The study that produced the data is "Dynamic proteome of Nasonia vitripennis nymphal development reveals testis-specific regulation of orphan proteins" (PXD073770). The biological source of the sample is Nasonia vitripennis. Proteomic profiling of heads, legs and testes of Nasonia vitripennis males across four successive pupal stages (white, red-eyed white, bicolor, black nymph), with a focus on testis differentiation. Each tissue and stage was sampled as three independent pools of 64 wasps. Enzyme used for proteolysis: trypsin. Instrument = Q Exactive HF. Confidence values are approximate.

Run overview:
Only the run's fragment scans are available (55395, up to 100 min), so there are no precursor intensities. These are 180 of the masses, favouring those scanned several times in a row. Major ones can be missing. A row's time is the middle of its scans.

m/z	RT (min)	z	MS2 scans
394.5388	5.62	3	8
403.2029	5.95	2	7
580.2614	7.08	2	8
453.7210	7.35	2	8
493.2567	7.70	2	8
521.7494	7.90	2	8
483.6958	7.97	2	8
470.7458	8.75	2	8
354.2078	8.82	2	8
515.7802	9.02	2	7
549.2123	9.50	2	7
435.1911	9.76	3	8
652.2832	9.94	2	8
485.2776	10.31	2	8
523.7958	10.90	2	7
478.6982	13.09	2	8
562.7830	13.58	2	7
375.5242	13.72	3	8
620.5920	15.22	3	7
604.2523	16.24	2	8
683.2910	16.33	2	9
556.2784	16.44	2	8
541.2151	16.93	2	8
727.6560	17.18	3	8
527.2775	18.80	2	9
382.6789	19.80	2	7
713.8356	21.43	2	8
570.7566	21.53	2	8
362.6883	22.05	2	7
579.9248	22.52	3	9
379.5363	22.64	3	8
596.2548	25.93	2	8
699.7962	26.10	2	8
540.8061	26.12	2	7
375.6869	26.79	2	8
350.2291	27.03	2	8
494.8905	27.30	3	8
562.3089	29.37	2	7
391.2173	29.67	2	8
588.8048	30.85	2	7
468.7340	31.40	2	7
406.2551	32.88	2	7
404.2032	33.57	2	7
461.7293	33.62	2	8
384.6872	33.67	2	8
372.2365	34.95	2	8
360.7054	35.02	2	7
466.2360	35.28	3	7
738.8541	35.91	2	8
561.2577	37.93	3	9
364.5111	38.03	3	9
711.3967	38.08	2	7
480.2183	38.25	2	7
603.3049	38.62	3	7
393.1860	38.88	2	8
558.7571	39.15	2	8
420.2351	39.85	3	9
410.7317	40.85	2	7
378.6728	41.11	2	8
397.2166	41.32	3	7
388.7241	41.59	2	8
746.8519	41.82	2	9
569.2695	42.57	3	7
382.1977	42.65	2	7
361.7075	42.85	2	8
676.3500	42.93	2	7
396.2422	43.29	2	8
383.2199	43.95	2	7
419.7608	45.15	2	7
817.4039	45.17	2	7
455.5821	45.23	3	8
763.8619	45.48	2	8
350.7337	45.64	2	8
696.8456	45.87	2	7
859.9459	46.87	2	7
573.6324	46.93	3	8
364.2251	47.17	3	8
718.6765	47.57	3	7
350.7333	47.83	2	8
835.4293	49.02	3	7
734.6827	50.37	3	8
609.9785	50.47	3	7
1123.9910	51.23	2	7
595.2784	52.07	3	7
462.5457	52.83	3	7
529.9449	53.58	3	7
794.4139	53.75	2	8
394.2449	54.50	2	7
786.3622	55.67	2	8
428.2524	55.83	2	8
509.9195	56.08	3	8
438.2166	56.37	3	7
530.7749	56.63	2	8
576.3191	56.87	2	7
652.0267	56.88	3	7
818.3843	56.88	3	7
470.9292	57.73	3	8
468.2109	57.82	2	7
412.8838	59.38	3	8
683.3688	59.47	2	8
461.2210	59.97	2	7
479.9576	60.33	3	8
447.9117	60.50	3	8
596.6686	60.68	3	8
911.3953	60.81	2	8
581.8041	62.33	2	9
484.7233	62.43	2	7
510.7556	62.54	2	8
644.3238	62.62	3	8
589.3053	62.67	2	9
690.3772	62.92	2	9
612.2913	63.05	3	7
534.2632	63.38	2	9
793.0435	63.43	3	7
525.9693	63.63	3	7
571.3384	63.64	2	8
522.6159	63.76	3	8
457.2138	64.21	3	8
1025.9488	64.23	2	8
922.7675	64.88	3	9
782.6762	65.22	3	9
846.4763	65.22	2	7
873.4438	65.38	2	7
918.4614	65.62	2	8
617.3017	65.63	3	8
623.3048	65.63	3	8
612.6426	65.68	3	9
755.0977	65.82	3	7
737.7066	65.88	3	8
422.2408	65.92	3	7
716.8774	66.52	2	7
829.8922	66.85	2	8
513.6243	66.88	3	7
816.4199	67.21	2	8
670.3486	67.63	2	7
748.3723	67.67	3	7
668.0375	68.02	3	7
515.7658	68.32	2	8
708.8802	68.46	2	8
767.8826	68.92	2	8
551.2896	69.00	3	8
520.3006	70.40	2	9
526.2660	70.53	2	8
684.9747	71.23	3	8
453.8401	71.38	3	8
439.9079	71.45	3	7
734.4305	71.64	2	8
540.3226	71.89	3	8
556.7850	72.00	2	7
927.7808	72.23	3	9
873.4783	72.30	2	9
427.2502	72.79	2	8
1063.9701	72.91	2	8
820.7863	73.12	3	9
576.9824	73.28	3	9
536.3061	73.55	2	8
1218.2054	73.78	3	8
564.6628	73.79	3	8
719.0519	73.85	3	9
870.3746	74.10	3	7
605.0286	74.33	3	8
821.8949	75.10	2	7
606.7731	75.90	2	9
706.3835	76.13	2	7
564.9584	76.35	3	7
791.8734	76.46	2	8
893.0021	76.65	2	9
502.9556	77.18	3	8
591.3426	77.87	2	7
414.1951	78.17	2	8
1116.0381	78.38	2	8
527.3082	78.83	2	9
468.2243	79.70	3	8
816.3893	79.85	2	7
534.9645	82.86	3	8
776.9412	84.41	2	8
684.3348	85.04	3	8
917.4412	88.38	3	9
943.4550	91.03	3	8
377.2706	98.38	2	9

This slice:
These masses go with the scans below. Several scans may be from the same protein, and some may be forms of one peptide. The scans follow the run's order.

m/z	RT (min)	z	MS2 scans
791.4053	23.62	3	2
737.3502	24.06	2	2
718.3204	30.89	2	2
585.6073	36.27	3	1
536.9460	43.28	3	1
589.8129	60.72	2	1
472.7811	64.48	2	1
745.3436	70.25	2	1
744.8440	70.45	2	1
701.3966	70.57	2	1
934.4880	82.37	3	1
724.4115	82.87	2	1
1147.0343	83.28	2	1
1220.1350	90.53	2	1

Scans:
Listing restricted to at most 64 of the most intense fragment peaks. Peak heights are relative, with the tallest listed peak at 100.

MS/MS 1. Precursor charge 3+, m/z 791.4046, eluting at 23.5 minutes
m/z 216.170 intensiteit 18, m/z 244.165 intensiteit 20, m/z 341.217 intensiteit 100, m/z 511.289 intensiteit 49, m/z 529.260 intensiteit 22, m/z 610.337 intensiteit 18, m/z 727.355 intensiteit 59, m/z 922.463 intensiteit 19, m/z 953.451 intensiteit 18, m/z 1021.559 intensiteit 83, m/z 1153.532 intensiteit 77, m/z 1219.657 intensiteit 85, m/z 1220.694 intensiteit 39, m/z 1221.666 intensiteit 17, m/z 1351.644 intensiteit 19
Explained peaks: {"y2": 244.165, "y3": 341.217, "y9++": 511.289, "b5": 529.260, "y11++": 610.337, "b7": 727.355, "y17++": 922.463, "b9": 953.451, "y9": 1021.559, "b11": 1153.532, "y11": 1219.657, "b13": 1351.644}
Putative IDs: {"KEEAAPTPEAEPTPEKQPTPPK": "90%"}

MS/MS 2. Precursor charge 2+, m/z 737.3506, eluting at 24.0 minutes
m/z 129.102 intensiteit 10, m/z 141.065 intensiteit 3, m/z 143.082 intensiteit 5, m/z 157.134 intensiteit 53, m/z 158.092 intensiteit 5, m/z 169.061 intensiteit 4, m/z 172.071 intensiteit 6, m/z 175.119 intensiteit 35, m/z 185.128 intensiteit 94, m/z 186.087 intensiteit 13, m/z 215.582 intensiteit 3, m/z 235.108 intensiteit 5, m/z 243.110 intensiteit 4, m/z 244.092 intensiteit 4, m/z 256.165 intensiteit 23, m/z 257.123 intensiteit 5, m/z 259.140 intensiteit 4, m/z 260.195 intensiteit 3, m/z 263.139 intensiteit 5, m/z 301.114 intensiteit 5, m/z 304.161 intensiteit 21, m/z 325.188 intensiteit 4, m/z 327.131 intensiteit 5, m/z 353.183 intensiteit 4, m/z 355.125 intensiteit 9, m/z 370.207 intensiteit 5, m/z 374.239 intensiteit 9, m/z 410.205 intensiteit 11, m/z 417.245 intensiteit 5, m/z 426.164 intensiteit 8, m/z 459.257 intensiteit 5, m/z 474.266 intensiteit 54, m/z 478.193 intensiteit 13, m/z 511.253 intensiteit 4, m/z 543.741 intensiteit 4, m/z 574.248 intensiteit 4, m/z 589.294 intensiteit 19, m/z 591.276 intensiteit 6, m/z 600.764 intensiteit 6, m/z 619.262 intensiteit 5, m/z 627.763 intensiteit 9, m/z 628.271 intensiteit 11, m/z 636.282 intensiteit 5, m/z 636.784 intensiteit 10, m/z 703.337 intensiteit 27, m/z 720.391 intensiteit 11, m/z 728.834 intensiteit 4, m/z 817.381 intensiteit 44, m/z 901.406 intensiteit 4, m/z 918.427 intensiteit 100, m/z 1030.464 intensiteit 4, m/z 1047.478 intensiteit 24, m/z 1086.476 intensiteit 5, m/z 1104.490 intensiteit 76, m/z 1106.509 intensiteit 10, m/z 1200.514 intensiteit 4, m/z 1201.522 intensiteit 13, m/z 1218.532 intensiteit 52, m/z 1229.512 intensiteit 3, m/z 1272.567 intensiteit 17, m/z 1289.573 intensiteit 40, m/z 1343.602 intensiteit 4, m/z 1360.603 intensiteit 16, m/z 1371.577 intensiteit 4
Explained peaks: {"int(AA)": 143.082, "a2": 157.134, "y1-NH3": 158.092, "int(NG)": 172.071, "y1": 175.119, "b2": 185.128, "int(AN)": 186.087, "int(ANG)": 243.110, "b3": 256.165, "int(AAN)": 257.123, "int(NGE)": 301.114, "y2": 304.161, "b4-NH3": 353.183, "b4": 370.207, "b5-NH3": 410.205, "y3": 417.245, "y4": 474.266, "y10-H2O++": 543.741, "y5": 589.294, "y11-H2O++": 600.764, "y12-H2O++": 636.282, "y6": 703.337, "precursor-NH3++": 728.834, "y7": 817.381, "y8-NH3": 901.406, "y8": 918.427, "y9": 1047.478, "y10-H2O": 1086.476, "y10": 1104.490, "y11-H2O": 1200.514, "y11": 1218.532, "y12": 1289.573, "y13": 1360.603}
Putative IDs: {"IAANGETNNDGLER": "99%"}

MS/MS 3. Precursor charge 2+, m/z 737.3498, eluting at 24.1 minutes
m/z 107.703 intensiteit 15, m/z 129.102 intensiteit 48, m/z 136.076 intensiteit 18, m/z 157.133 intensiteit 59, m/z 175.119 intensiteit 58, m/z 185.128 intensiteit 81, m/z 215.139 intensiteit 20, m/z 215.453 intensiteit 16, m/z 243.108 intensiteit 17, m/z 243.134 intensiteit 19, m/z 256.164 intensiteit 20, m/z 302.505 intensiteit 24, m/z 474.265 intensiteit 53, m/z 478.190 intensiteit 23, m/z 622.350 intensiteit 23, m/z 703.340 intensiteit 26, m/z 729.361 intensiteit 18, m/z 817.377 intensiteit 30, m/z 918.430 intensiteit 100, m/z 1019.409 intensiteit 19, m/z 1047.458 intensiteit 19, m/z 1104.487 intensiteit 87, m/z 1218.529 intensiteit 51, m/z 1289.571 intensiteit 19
The same precursor as scan 2 and at about the same time. The peaks in common include that scan's y4, y6, y7, y8, y9, y10, y11 and y12.
Explained peaks: {"a2": 157.133, "y1": 175.119, "b2": 185.128, "int(LE-CO)": 215.139, "int(ANG)": 243.108, "int(LE)": 243.134, "b3": 256.164, "y4": 474.265, "y6": 703.340, "y7": 817.377, "y8": 918.430, "y9": 1047.458, "y10": 1104.487, "y11": 1218.529, "y12": 1289.571}
Putative IDs: {"IAANGETNNDGLER": "99%"}

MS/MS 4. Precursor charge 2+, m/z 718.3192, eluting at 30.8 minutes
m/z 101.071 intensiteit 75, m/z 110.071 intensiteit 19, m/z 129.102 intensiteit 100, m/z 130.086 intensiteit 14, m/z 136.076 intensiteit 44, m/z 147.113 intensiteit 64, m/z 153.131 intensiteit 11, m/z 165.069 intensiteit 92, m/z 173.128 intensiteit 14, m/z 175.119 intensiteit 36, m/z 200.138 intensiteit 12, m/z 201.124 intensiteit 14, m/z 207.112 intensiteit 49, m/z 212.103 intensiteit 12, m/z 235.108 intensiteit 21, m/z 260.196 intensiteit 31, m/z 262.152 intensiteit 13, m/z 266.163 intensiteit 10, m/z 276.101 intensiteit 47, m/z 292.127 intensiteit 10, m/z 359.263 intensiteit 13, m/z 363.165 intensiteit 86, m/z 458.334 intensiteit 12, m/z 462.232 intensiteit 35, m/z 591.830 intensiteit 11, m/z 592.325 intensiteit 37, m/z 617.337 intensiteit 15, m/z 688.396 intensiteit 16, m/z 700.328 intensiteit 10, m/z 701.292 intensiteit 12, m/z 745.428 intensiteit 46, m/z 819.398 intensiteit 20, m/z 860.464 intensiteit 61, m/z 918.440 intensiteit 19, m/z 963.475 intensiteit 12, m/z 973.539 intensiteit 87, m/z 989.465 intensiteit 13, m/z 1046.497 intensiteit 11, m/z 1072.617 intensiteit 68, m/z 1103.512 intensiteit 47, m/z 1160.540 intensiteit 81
Explained peaks: {"immonium Q": 101.071, "y1-H2O": 129.102, "y1-NH3": 130.086, "y1": 147.113, "b2-CH4SO": 212.103, "y2": 260.196, "b2": 276.101, "y3": 359.263, "y4": 458.334, "y6": 688.396, "y8": 918.440, "y9": 989.465, "y10": 1046.497, "y11": 1103.512, "y12": 1160.540}
Putative IDs: {"M[+15.9949]QGGGADDDDVVIK": "99%"}

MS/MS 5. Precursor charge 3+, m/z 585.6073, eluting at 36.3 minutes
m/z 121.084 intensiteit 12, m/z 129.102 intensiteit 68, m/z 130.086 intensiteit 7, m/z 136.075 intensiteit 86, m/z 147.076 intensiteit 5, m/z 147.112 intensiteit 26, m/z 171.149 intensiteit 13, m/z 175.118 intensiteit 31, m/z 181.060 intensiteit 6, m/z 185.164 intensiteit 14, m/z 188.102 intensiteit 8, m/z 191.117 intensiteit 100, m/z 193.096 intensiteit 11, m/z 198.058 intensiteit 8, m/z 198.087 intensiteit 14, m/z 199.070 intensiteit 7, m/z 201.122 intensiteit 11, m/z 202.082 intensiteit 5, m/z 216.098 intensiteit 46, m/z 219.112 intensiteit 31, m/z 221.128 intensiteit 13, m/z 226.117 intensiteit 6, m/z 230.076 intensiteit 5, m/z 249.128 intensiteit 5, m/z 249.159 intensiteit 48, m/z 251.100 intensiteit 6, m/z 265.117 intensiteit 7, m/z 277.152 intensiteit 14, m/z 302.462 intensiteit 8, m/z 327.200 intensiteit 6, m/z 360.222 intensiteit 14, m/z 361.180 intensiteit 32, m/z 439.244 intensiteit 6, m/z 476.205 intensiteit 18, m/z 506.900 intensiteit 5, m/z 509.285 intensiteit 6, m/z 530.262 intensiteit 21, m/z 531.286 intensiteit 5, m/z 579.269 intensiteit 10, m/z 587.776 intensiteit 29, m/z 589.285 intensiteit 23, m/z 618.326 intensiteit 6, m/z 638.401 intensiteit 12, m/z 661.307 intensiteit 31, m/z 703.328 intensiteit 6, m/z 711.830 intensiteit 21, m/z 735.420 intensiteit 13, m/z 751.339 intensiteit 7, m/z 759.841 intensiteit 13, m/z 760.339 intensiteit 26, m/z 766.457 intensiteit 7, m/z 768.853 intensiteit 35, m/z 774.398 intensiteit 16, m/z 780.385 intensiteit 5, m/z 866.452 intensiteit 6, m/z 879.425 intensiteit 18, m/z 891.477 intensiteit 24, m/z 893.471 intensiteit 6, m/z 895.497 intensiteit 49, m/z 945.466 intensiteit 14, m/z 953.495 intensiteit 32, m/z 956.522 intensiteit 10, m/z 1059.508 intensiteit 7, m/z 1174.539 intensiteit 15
Explained peaks: {"y1": 175.118, "int(NT-CO)": 188.102, "a2": 191.117, "int(NT-H2O)": 198.087, "int(DN-CO)": 202.082, "int(NT)": 216.098, "b2": 219.112, "int(DN)": 230.076, "y3": 361.180, "y4": 476.205, "y10++": 530.262, "y11-NH3++": 579.269, "y11++": 587.776, "y5": 589.285, "y12++": 661.307, "y13-NH3++": 703.328, "y13++": 711.830, "y14-H2O++": 759.841, "y14-NH3++": 760.339, "y14++": 768.853, "y7": 774.398, "y9": 945.466, "y10": 1059.508, "y11": 1174.539}
Putative IDs: {"AFNTFDNGNGKIDGER": "99%"}

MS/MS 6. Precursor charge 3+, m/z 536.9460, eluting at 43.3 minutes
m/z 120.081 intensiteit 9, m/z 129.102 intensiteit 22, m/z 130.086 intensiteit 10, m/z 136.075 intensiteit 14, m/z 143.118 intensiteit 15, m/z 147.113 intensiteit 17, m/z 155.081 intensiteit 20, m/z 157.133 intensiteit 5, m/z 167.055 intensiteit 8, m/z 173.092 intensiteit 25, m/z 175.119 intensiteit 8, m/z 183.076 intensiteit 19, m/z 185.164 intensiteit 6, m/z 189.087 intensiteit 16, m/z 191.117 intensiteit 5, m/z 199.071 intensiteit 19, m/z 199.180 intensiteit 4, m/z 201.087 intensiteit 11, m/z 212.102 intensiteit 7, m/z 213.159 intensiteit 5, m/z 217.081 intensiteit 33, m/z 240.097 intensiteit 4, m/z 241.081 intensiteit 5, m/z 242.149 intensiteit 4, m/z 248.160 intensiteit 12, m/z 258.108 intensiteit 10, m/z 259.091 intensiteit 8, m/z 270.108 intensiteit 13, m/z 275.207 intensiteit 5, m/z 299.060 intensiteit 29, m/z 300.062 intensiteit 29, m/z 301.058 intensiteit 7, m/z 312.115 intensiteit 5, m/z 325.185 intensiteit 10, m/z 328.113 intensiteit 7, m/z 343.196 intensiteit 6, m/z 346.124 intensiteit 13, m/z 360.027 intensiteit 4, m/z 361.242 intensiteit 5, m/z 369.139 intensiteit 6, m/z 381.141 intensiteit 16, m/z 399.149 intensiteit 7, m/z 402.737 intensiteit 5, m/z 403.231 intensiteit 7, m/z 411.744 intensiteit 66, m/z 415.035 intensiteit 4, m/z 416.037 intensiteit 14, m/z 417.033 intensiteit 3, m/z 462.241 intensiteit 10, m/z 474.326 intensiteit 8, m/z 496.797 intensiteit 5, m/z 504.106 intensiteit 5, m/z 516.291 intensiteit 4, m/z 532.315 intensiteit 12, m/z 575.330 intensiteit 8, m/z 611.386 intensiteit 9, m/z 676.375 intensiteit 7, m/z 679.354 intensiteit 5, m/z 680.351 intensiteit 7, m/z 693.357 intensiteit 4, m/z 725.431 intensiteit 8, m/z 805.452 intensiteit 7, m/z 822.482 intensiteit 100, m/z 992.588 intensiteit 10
Explained peaks: {"y1-H2O": 129.102, "y1-NH3": 130.086, "y1": 147.113, "a2": 173.092, "b2-H2O": 183.076, "int(SE-CO)": 189.087, "int(SE-H2O)": 199.071, "b2": 201.087, "int(PN)": 212.102, "int(SE)": 217.081, "int(EAG-H2O)": 240.097, "int(EE-H2O)": 241.081, "int(AGI)": 242.149, "y2": 248.160, "int(EAG)": 258.108, "int(EE)": 259.091, "b3-H2O": 270.108, "int(IPN)": 325.185, "int(SEE-H2O)": 328.113, "int(SEE)": 346.124, "y3": 361.242, "b4-H2O": 399.149, "y7-H2O++": 402.737, "y7-NH3++": 403.231, "y7++": 411.744, "y4": 474.326, "y9++": 496.797, "y10++": 532.315, "int(PNHLL)": 575.330, "y5": 611.386, "int(PNHLLT)": 676.375, "y6": 725.431, "y7-NH3": 805.452, "y7": 822.482, "y9": 992.588}
Putative IDs: {"EASEEAGIPNHLLTK": "99%"}

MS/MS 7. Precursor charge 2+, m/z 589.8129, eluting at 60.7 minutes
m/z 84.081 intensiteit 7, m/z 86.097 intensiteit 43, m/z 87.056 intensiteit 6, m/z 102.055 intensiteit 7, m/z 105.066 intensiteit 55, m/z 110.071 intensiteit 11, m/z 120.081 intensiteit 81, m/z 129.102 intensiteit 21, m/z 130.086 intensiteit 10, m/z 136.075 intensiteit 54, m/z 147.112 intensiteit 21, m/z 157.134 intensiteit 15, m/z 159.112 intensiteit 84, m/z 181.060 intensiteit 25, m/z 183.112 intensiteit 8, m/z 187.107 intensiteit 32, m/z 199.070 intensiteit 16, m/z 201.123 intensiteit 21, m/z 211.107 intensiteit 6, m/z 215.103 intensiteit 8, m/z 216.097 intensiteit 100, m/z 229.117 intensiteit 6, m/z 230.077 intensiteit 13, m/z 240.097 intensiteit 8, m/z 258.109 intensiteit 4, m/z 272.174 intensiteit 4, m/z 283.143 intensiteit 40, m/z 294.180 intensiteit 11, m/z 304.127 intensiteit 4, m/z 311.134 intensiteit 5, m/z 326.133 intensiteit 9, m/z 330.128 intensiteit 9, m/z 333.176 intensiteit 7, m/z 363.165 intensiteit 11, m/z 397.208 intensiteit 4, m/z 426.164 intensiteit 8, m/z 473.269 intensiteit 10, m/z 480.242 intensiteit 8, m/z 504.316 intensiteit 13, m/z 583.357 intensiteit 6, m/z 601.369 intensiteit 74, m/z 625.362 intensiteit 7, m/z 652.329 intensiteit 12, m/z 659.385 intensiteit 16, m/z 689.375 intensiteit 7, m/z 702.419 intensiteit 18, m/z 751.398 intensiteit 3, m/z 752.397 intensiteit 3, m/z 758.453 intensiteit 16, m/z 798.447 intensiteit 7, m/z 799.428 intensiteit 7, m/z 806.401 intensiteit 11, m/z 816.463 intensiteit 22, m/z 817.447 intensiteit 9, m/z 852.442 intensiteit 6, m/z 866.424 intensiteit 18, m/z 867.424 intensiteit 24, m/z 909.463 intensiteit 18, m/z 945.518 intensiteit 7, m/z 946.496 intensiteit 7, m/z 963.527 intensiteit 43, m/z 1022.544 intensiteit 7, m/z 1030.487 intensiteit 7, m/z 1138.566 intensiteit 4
Explained peaks: {"immonium K-NH3": 84.081, "immonium L/I": 86.097, "immonium N": 87.056, "immonium F": 120.081, "y1-H2O": 129.102, "y1-NH3": 130.086, "y1": 147.112, "b2-NH3": 199.070, "b2": 216.097, "y2": 294.180, "b3": 363.165, "y4": 504.316, "y5": 601.369, "y6": 702.419, "y7-H2O": 798.447, "y7-NH3": 799.428, "y7": 816.463, "y8-H2O": 945.518, "y8-NH3": 946.496, "y8": 963.527}
Putative IDs: {"SQFNTPPLFK": "99%"}
Probably co-isolated: FYDVTAFGEK (2+, m/z 588.78): y3 333.176, b3 426.164, y4 480.242, y6 652.329, y7 751.398, y8 866.424

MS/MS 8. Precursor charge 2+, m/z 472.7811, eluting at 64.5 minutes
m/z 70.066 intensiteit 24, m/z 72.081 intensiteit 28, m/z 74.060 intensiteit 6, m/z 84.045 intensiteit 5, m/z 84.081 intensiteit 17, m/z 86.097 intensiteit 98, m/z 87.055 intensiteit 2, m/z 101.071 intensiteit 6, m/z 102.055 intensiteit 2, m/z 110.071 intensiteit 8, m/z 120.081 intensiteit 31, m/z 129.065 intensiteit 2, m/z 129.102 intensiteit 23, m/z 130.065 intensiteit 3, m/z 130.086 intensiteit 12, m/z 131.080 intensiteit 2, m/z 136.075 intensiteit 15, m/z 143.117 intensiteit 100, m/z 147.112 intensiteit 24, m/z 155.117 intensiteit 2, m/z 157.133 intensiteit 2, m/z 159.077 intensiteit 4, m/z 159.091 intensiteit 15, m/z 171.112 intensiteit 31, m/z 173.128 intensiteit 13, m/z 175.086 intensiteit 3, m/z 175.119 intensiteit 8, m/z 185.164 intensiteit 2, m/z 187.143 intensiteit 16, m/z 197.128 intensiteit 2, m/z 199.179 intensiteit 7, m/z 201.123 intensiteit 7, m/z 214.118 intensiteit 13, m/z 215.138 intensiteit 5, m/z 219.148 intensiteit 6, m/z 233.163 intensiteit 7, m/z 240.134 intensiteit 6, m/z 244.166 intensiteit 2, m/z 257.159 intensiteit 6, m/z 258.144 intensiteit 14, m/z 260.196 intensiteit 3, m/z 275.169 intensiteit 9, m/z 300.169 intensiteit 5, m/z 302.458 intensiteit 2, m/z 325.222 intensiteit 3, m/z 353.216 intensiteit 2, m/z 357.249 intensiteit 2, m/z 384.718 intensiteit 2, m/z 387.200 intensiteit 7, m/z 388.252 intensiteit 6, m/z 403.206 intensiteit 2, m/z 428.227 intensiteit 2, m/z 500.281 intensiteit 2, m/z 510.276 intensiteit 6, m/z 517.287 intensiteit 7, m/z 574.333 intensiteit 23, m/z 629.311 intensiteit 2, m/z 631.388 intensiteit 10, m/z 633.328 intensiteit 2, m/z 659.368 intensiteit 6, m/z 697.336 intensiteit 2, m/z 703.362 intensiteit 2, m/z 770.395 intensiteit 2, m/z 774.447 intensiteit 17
Explained peaks: {"immonium Q-NH3": 84.045, "immonium K-NH3": 84.081, "immonium L/I": 86.097, "immonium Q": 101.071, "y1-H2O": 129.102, "y1-NH3": 130.086, "a2": 143.117, "y1": 147.112, "immonium W": 159.091, "b2": 171.112, "int(LS-CO)": 173.128, "int(LS)": 201.123, "b3-H2O": 240.134, "y2-H2O": 257.159, "b3": 258.144, "y2": 275.169, "int(IW)": 300.169, "b4-H2O": 353.216, "int(SIW)": 387.200, "y3": 388.252, "int(LSIW)": 500.281, "y4": 574.333, "y6": 774.447}
Putative IDs: {"GLSIWLQK": "99%"}
Probably co-isolated: AVAWWVGR (2+, m/z 472.76): y1 175.119, b4 428.227, y4 517.287, y5 703.362, b7 770.395

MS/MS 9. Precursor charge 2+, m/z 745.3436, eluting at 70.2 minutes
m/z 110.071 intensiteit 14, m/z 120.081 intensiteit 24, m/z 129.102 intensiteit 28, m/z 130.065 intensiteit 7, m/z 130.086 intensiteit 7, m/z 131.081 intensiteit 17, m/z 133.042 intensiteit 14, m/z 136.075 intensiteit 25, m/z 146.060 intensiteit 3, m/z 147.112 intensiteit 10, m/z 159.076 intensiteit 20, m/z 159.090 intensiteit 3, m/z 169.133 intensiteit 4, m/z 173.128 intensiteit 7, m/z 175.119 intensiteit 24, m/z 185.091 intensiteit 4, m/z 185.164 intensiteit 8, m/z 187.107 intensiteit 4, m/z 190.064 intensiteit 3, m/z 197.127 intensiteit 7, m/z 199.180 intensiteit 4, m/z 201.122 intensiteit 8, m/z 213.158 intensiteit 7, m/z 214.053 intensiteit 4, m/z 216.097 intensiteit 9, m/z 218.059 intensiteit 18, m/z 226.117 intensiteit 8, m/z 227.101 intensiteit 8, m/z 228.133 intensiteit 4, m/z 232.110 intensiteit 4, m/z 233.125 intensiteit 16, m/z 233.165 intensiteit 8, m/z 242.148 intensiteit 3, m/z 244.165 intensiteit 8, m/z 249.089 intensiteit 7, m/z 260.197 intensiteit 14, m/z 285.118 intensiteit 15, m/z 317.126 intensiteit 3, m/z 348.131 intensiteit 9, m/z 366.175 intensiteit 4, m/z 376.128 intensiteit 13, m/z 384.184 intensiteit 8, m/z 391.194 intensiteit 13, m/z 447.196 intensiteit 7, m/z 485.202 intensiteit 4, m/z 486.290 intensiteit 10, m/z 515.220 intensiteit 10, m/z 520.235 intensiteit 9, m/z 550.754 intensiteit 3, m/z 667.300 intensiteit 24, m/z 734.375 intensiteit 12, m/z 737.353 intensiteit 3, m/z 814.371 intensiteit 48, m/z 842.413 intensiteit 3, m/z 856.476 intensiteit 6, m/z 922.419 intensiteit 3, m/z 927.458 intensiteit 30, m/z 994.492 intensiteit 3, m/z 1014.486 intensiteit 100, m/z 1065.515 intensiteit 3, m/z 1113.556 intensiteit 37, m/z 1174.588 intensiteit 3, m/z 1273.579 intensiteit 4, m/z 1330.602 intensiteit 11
Explained peaks: {"immonium F": 120.081, "a2": 131.081, "immonium C(cam)": 133.042, "b2": 159.076, "int(SL-CO)": 173.128, "y1": 175.119, "int(VS)": 187.107, "int(GC[+57.0215]-CO)": 190.064, "int(SL)": 201.122, "b3": 216.097, "int(GC[+57.0215])": 218.059, "int(GC[+57.0215]V)": 317.126, "a4": 348.131, "b4": 376.128, "y3": 391.194, "y4": 520.235, "y5": 667.300, "y6": 814.371, "y7": 927.458, "y8": 1014.486, "y9": 1113.556, "y10": 1273.579, "y11": 1330.602}
Putative IDs: {"SAGC[+57.0215]VSLFFESER selected as M+1": "99%"}

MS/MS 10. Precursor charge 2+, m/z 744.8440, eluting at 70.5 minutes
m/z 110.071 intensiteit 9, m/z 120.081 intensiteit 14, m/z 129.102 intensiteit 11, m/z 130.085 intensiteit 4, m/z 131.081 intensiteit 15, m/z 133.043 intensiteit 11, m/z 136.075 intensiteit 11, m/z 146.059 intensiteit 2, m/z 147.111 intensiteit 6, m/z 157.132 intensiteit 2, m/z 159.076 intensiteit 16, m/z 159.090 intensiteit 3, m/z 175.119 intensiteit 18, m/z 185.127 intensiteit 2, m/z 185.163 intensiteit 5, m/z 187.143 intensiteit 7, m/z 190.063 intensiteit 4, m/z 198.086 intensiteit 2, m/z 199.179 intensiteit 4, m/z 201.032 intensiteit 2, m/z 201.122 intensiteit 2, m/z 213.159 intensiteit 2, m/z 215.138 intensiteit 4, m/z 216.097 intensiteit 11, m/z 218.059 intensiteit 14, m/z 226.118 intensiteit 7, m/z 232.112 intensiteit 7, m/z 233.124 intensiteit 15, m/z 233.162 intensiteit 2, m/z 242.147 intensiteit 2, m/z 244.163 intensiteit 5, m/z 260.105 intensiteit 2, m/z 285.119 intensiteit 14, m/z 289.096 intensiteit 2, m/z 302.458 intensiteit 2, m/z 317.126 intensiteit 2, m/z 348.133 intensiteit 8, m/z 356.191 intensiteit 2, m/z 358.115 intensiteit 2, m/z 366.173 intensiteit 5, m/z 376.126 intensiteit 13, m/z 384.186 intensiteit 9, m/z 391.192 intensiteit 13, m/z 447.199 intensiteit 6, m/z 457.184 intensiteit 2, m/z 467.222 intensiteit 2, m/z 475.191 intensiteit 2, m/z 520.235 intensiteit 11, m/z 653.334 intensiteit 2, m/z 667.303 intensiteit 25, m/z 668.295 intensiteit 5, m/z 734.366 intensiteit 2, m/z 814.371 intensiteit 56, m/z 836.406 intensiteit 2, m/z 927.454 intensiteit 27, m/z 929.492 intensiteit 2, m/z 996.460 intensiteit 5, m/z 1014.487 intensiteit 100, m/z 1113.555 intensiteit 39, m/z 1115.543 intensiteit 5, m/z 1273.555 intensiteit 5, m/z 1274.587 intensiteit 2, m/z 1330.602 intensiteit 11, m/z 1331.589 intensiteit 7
Explained peaks: {"immonium F": 120.081, "a2": 131.081, "immonium C(cam)": 133.043, "b2": 159.076, "y1": 175.119, "int(GC[+57.0215]-CO)": 190.063, "b3-H2O": 198.086, "int(SL)": 201.122, "b3": 216.097, "int(GC[+57.0215])": 218.059, "int(C[+57.0215]V-CO)": 232.112, "int(C[+57.0215]V)": 260.105, "int(AGC[+57.0215])": 289.096, "int(GC[+57.0215]V)": 317.126, "a4": 348.133, "b4-H2O": 358.115, "b4": 376.126, "y3": 391.192, "a5": 447.199, "b5-H2O": 457.184, "b5": 475.191, "y4": 520.235, "y5": 667.303, "y6": 814.371, "y7": 927.454, "y8": 1014.487, "y9": 1113.555, "y11": 1330.602}
Putative IDs: {"SAGC[+57.0215]VSLFFESER": "99%"}

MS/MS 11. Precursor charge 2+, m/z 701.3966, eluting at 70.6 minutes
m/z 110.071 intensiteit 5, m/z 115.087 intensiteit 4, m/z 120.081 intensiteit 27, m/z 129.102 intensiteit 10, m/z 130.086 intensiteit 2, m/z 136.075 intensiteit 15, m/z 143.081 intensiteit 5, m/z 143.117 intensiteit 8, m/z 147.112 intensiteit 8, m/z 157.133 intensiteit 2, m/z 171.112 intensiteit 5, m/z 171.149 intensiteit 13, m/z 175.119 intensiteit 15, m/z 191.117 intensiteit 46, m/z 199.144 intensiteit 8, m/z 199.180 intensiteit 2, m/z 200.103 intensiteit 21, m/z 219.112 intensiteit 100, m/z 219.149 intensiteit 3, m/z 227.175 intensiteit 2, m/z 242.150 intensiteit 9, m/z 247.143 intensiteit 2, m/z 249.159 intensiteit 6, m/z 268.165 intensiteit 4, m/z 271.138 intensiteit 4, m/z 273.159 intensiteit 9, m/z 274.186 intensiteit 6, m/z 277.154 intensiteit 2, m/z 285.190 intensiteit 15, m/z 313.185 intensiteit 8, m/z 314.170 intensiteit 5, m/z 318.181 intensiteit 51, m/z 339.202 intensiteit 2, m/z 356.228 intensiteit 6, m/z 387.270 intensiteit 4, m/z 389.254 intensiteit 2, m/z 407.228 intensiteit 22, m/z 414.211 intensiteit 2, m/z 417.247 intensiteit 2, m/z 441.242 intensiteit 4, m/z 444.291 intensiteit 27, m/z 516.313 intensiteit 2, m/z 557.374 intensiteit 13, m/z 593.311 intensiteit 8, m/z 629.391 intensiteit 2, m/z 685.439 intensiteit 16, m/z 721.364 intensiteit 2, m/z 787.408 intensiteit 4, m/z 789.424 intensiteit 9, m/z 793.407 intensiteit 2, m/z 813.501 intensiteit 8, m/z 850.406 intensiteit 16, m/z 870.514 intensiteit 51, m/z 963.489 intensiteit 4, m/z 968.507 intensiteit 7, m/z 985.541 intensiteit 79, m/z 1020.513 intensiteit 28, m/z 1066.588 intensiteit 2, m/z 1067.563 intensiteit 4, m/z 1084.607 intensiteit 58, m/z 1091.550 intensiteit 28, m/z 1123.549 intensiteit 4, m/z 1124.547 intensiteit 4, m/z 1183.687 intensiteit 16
Explained peaks: {"immonium F": 120.081, "int(IG-CO)": 143.117, "int(IG)": 171.112, "int(VV-CO)": 171.149, "y1": 175.119, "a2": 191.117, "int(VV)": 199.144, "b2": 219.112, "int(FV-CO)": 219.149, "int(QI)": 242.150, "int(FV)": 247.143, "y2": 274.186, "int(VVD)": 314.170, "b3": 318.181, "y3": 387.270, "a4": 389.254, "b4": 417.247, "y4": 444.291, "y5": 557.374, "y6": 685.439, "y8": 870.514, "y9-NH3": 968.507, "y9": 985.541, "y10": 1084.607, "y11": 1183.687}
Putative IDs: {"AFVVDGQQIGLVR": "99%"}
Probably co-isolated: AAGLAGIEQWPYK (2+, m/z 702.37): b2 143.081, y1 147.112, b3 200.103, b4 313.185, y3 407.228, b6 441.242, y4 593.311, y5 721.364, y6 850.406, y7 963.489, y8 1020.513, y9 1091.550

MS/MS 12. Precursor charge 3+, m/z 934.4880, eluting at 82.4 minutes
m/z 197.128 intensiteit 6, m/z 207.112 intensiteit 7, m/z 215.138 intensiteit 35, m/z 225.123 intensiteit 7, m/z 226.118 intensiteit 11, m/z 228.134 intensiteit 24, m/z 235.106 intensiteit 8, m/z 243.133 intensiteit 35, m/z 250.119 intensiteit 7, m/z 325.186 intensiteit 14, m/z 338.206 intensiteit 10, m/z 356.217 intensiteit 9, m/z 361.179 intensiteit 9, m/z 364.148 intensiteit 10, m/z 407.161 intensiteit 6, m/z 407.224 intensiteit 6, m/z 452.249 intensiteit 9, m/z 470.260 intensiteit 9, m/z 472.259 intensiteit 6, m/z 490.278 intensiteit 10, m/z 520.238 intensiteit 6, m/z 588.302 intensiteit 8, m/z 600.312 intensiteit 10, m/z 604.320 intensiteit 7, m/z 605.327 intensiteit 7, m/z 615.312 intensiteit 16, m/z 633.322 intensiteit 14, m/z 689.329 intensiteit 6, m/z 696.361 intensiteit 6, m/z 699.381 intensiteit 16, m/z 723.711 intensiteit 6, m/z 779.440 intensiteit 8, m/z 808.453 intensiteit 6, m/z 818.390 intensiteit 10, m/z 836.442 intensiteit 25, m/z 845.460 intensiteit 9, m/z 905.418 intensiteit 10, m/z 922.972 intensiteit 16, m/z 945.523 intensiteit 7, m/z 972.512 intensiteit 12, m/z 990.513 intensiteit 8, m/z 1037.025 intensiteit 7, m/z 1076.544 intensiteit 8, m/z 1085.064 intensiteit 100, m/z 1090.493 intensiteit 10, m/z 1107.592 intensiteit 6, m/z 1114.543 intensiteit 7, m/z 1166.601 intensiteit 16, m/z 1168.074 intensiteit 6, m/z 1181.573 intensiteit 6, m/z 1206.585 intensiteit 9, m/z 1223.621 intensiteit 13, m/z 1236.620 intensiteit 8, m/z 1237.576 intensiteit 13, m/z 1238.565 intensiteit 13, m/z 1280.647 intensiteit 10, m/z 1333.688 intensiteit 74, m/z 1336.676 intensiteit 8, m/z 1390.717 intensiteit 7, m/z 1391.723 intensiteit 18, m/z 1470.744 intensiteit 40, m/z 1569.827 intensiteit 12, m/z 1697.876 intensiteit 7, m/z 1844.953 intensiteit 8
Explained peaks: {"a2": 215.138, "b2-H2O": 225.123, "int(PQ)": 226.118, "int(LN)": 228.134, "b2": 243.133, "int(PQV)": 325.186, "b3-H2O": 338.206, "b3": 356.217, "b4-H2O": 452.249, "b4": 470.260, "y4": 490.278, "int(EYVQ)": 520.238, "int(PQVFQ)": 600.312, "y5": 604.320, "a5": 605.327, "b5-H2O": 615.312, "b5": 633.322, "int(PQVFQV)": 699.381, "y7": 845.460, "y15++": 922.972, "y16++": 972.512, "y18-NH3++": 1076.544, "y18++": 1085.064, "y9": 1107.592, "y19++": 1166.601, "y20++": 1223.621, "y11": 1333.688, "y12": 1470.744, "y13": 1569.827, "y14": 1697.876, "y15": 1844.953}
Putative IDs: {"ELLNYPQVFQVHPEYVQLNPAFR": "99%"}

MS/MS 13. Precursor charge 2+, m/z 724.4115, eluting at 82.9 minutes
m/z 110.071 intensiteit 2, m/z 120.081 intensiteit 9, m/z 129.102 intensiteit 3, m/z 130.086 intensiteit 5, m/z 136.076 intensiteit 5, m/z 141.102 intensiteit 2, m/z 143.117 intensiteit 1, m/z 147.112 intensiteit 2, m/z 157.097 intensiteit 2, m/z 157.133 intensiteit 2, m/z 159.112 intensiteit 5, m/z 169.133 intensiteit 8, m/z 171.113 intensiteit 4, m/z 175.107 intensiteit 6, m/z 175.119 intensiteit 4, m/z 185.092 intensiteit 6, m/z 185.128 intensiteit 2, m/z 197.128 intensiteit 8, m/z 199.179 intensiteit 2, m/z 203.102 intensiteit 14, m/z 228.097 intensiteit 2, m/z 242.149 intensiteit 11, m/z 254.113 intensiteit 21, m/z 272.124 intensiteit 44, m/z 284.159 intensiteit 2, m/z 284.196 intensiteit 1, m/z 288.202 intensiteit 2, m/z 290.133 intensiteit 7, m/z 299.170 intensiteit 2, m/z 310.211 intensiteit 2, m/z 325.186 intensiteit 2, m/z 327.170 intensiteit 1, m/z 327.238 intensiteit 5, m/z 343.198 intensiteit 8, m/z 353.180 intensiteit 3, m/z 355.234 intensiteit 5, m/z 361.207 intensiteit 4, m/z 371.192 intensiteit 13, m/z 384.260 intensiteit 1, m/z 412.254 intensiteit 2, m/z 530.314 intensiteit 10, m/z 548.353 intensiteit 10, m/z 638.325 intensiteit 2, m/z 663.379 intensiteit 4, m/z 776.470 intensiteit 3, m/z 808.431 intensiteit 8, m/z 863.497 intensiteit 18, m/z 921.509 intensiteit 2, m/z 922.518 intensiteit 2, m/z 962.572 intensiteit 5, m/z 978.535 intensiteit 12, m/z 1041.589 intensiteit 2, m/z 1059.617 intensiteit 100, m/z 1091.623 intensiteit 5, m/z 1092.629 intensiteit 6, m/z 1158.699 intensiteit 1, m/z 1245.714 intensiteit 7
Explained peaks: {"immonium F": 120.081, "int(VP-CO)": 169.133, "a2": 175.107, "y1": 175.119, "b2-H2O": 185.092, "int(VP)": 197.128, "b2": 203.102, "b3-H2O": 272.124, "int(SVP)": 284.159, "y2": 288.202, "b3": 290.133, "b4-H2O": 371.192, "y3-NH3": 384.260, "y9++": 530.314, "y4": 548.353, "y5": 663.379, "y6": 776.470, "y7": 863.497, "y8": 962.572, "y9": 1059.617, "y10": 1158.699, "y11": 1245.714}
Putative IDs: {"TTSVPVSIDFLIR": "99%"}

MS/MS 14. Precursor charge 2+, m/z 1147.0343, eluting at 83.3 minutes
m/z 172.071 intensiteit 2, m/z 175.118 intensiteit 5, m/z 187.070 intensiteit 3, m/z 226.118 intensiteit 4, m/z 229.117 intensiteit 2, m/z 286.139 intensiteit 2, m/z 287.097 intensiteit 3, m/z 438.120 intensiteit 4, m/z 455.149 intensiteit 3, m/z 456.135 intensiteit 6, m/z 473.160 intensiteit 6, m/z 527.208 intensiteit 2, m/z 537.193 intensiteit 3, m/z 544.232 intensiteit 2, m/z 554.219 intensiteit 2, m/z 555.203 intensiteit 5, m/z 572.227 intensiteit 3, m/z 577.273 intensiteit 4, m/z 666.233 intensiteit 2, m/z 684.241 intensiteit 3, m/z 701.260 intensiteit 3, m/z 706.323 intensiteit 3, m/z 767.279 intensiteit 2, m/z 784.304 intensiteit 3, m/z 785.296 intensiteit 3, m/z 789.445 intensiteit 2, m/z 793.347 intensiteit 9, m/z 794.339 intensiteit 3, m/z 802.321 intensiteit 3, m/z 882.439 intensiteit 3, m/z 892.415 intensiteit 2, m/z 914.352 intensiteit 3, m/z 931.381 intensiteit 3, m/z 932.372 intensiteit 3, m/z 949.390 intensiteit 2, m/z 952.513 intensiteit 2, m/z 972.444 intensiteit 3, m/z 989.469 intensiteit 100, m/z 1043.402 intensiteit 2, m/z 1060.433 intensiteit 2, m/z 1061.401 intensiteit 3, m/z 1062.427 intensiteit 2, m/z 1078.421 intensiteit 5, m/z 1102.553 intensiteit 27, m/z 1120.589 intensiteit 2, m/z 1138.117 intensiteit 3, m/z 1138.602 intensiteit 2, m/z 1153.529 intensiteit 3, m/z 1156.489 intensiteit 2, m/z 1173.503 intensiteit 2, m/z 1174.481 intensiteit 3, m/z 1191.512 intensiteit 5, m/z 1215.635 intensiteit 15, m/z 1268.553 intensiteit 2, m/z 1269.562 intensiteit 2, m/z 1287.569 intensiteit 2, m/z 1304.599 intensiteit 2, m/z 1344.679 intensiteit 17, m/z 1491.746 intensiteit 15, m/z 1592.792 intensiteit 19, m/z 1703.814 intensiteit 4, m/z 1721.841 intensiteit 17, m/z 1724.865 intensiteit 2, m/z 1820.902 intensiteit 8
Explained peaks: {"b2": 172.071, "y1": 175.118, "int(GE)": 187.070, "int(EV)": 229.117, "int(GEV)": 286.139, "b3": 287.097, "b5-H2O": 455.149, "b5-NH3": 456.135, "b5": 473.160, "a6": 544.232, "b6-H2O": 554.219, "b6-NH3": 555.203, "b6": 572.227, "y4": 577.273, "b7-NH3": 684.241, "y5": 706.323, "b8-H2O": 784.304, "b8-NH3": 785.296, "y6": 793.347, "b8": 802.321, "y7": 892.415, "b9-H2O": 931.381, "b9": 949.390, "y8-NH3": 972.444, "y8": 989.469, "b10-NH3": 1061.401, "b10": 1078.421, "y9": 1102.553, "b11-H2O": 1173.503, "b11-NH3": 1174.481, "b11": 1191.512, "y10": 1215.635, "b12-NH3": 1287.569, "b12": 1304.599, "y11": 1344.679, "y12": 1491.746, "y13": 1592.792, "y14-H2O": 1703.814, "y14": 1721.841, "y15": 1820.902}
Putative IDs: {"NGDGEVETFELLPVSEC[+57.0215]LER": "99%"}

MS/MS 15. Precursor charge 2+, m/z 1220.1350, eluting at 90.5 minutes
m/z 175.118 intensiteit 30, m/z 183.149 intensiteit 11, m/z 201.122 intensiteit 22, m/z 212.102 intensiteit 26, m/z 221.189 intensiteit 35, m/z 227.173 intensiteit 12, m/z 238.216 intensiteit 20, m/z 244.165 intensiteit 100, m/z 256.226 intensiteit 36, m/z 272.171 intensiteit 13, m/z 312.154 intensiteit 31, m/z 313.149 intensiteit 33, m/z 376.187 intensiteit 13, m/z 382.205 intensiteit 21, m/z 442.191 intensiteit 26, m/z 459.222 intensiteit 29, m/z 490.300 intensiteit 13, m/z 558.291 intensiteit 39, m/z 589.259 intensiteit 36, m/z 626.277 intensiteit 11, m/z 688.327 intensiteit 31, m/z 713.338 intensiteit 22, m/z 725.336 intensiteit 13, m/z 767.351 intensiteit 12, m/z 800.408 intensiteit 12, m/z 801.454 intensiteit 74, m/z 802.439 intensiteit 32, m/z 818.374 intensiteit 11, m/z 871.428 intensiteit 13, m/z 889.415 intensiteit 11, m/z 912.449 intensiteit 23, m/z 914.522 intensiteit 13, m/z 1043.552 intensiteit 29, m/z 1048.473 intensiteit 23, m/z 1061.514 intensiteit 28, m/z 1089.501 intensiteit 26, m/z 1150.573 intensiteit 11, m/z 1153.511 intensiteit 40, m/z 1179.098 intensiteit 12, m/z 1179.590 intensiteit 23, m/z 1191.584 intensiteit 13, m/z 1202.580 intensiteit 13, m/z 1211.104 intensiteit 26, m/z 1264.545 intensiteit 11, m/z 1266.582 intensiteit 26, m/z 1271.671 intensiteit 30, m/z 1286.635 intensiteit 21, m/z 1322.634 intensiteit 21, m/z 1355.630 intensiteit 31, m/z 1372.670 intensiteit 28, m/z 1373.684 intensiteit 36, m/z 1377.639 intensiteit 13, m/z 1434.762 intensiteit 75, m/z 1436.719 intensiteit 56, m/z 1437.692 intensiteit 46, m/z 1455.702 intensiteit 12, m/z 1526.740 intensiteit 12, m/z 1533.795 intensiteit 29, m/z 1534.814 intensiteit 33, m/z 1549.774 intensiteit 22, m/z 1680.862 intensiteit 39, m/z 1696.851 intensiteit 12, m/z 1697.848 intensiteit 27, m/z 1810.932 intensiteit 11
Explained peaks: {"y2": 244.165, "int(PVD)": 312.154, "int(PNT)": 313.149, "int(PNTE)": 442.191, "int(PVDF)": 459.222, "y4": 490.300, "int(PVDFV)": 558.291, "int(PNTEF)": 589.259, "int(PNTEFV)": 688.327, "y7": 801.454, "b8-NH3": 889.415, "y8": 914.522, "y9": 1043.552, "y18++": 1061.514, "b10-H2O": 1150.573, "y20++": 1191.584, "precursor-H2O++": 1211.104, "b11-NH3": 1266.582, "y11": 1271.671, "y12": 1434.762, "y13": 1533.795, "y14": 1680.862}
Putative IDs: {"GLFPNTEFVYDLELPVDFVPK": "90%"}

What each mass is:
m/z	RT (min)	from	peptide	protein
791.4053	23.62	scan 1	KEEAAPTPEAEPTPEKQPTPPK	EF-hand domain-containing protein (K7IPE2)
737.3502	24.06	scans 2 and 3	IAANGETNNDGLER	Nudix hydrolase domain-containing protein (A0A7M7PVC3)
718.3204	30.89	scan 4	M[+15.9949]QGGGADDDDVVIK	EF-hand domain-containing protein (K7IPE2)
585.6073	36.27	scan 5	AFNTFDNGNGKIDGER	EF-hand domain-containing protein (K7IPE2)
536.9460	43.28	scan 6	EASEEAGIPNHLLTK	Nudix hydrolase domain-containing protein (A0A7M7PVC3)
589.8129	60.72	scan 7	SQFNTPPLFK	Nudix hydrolase domain-containing protein (A0A7M7PVC3)
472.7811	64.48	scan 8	GLSIWLQK	Nudix hydrolase domain-containing protein (A0A7M7PVC3)
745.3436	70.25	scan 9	SAGC[+57.0215]VSLFFESER selected as M+1	Nudix hydrolase domain-containing protein (A0A7M7PVC3)
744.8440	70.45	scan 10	SAGC[+57.0215]VSLFFESER	Nudix hydrolase domain-containing protein (A0A7M7PVC3)
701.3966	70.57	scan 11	AFVVDGQQIGLVR	Nudix hydrolase domain-containing protein (A0A7M7PVC3)
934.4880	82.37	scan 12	ELLNYPQVFQVHPEYVQLNPAFR	Nudix hydrolase domain-containing protein (A0A7M7PVC3)
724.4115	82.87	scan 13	TTSVPVSIDFLIR	Nudix hydrolase domain-containing protein (A0A7M7PVC3)
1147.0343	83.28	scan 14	NGDGEVETFELLPVSEC[+57.0215]LER	Nudix hydrolase domain-containing protein (A0A7M7PVC3)
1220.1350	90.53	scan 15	GLFPNTEFVYDLELPVDFVPK	Nudix hydrolase domain-containing protein (A0A7M7PVC3)

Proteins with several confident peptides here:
- Scans 1, 4 and 5: 3 peptides of EF-hand domain-containing protein (100115182, K7IPE2). These scans cover residues 18-39 and 138-167 of its 217 residues.
- Scans 2, 3, 6, 7, 8, 9, 10, 11, 12, 13, 14 and 15: 10 peptides of Nudix hydrolase domain-containing protein (A0A7M7PVC3). These scans cover residues 34-46, 52-74, 111-120, 148-155, 188-202, 205-258, 266-278 and 314-327 of its 328 residues.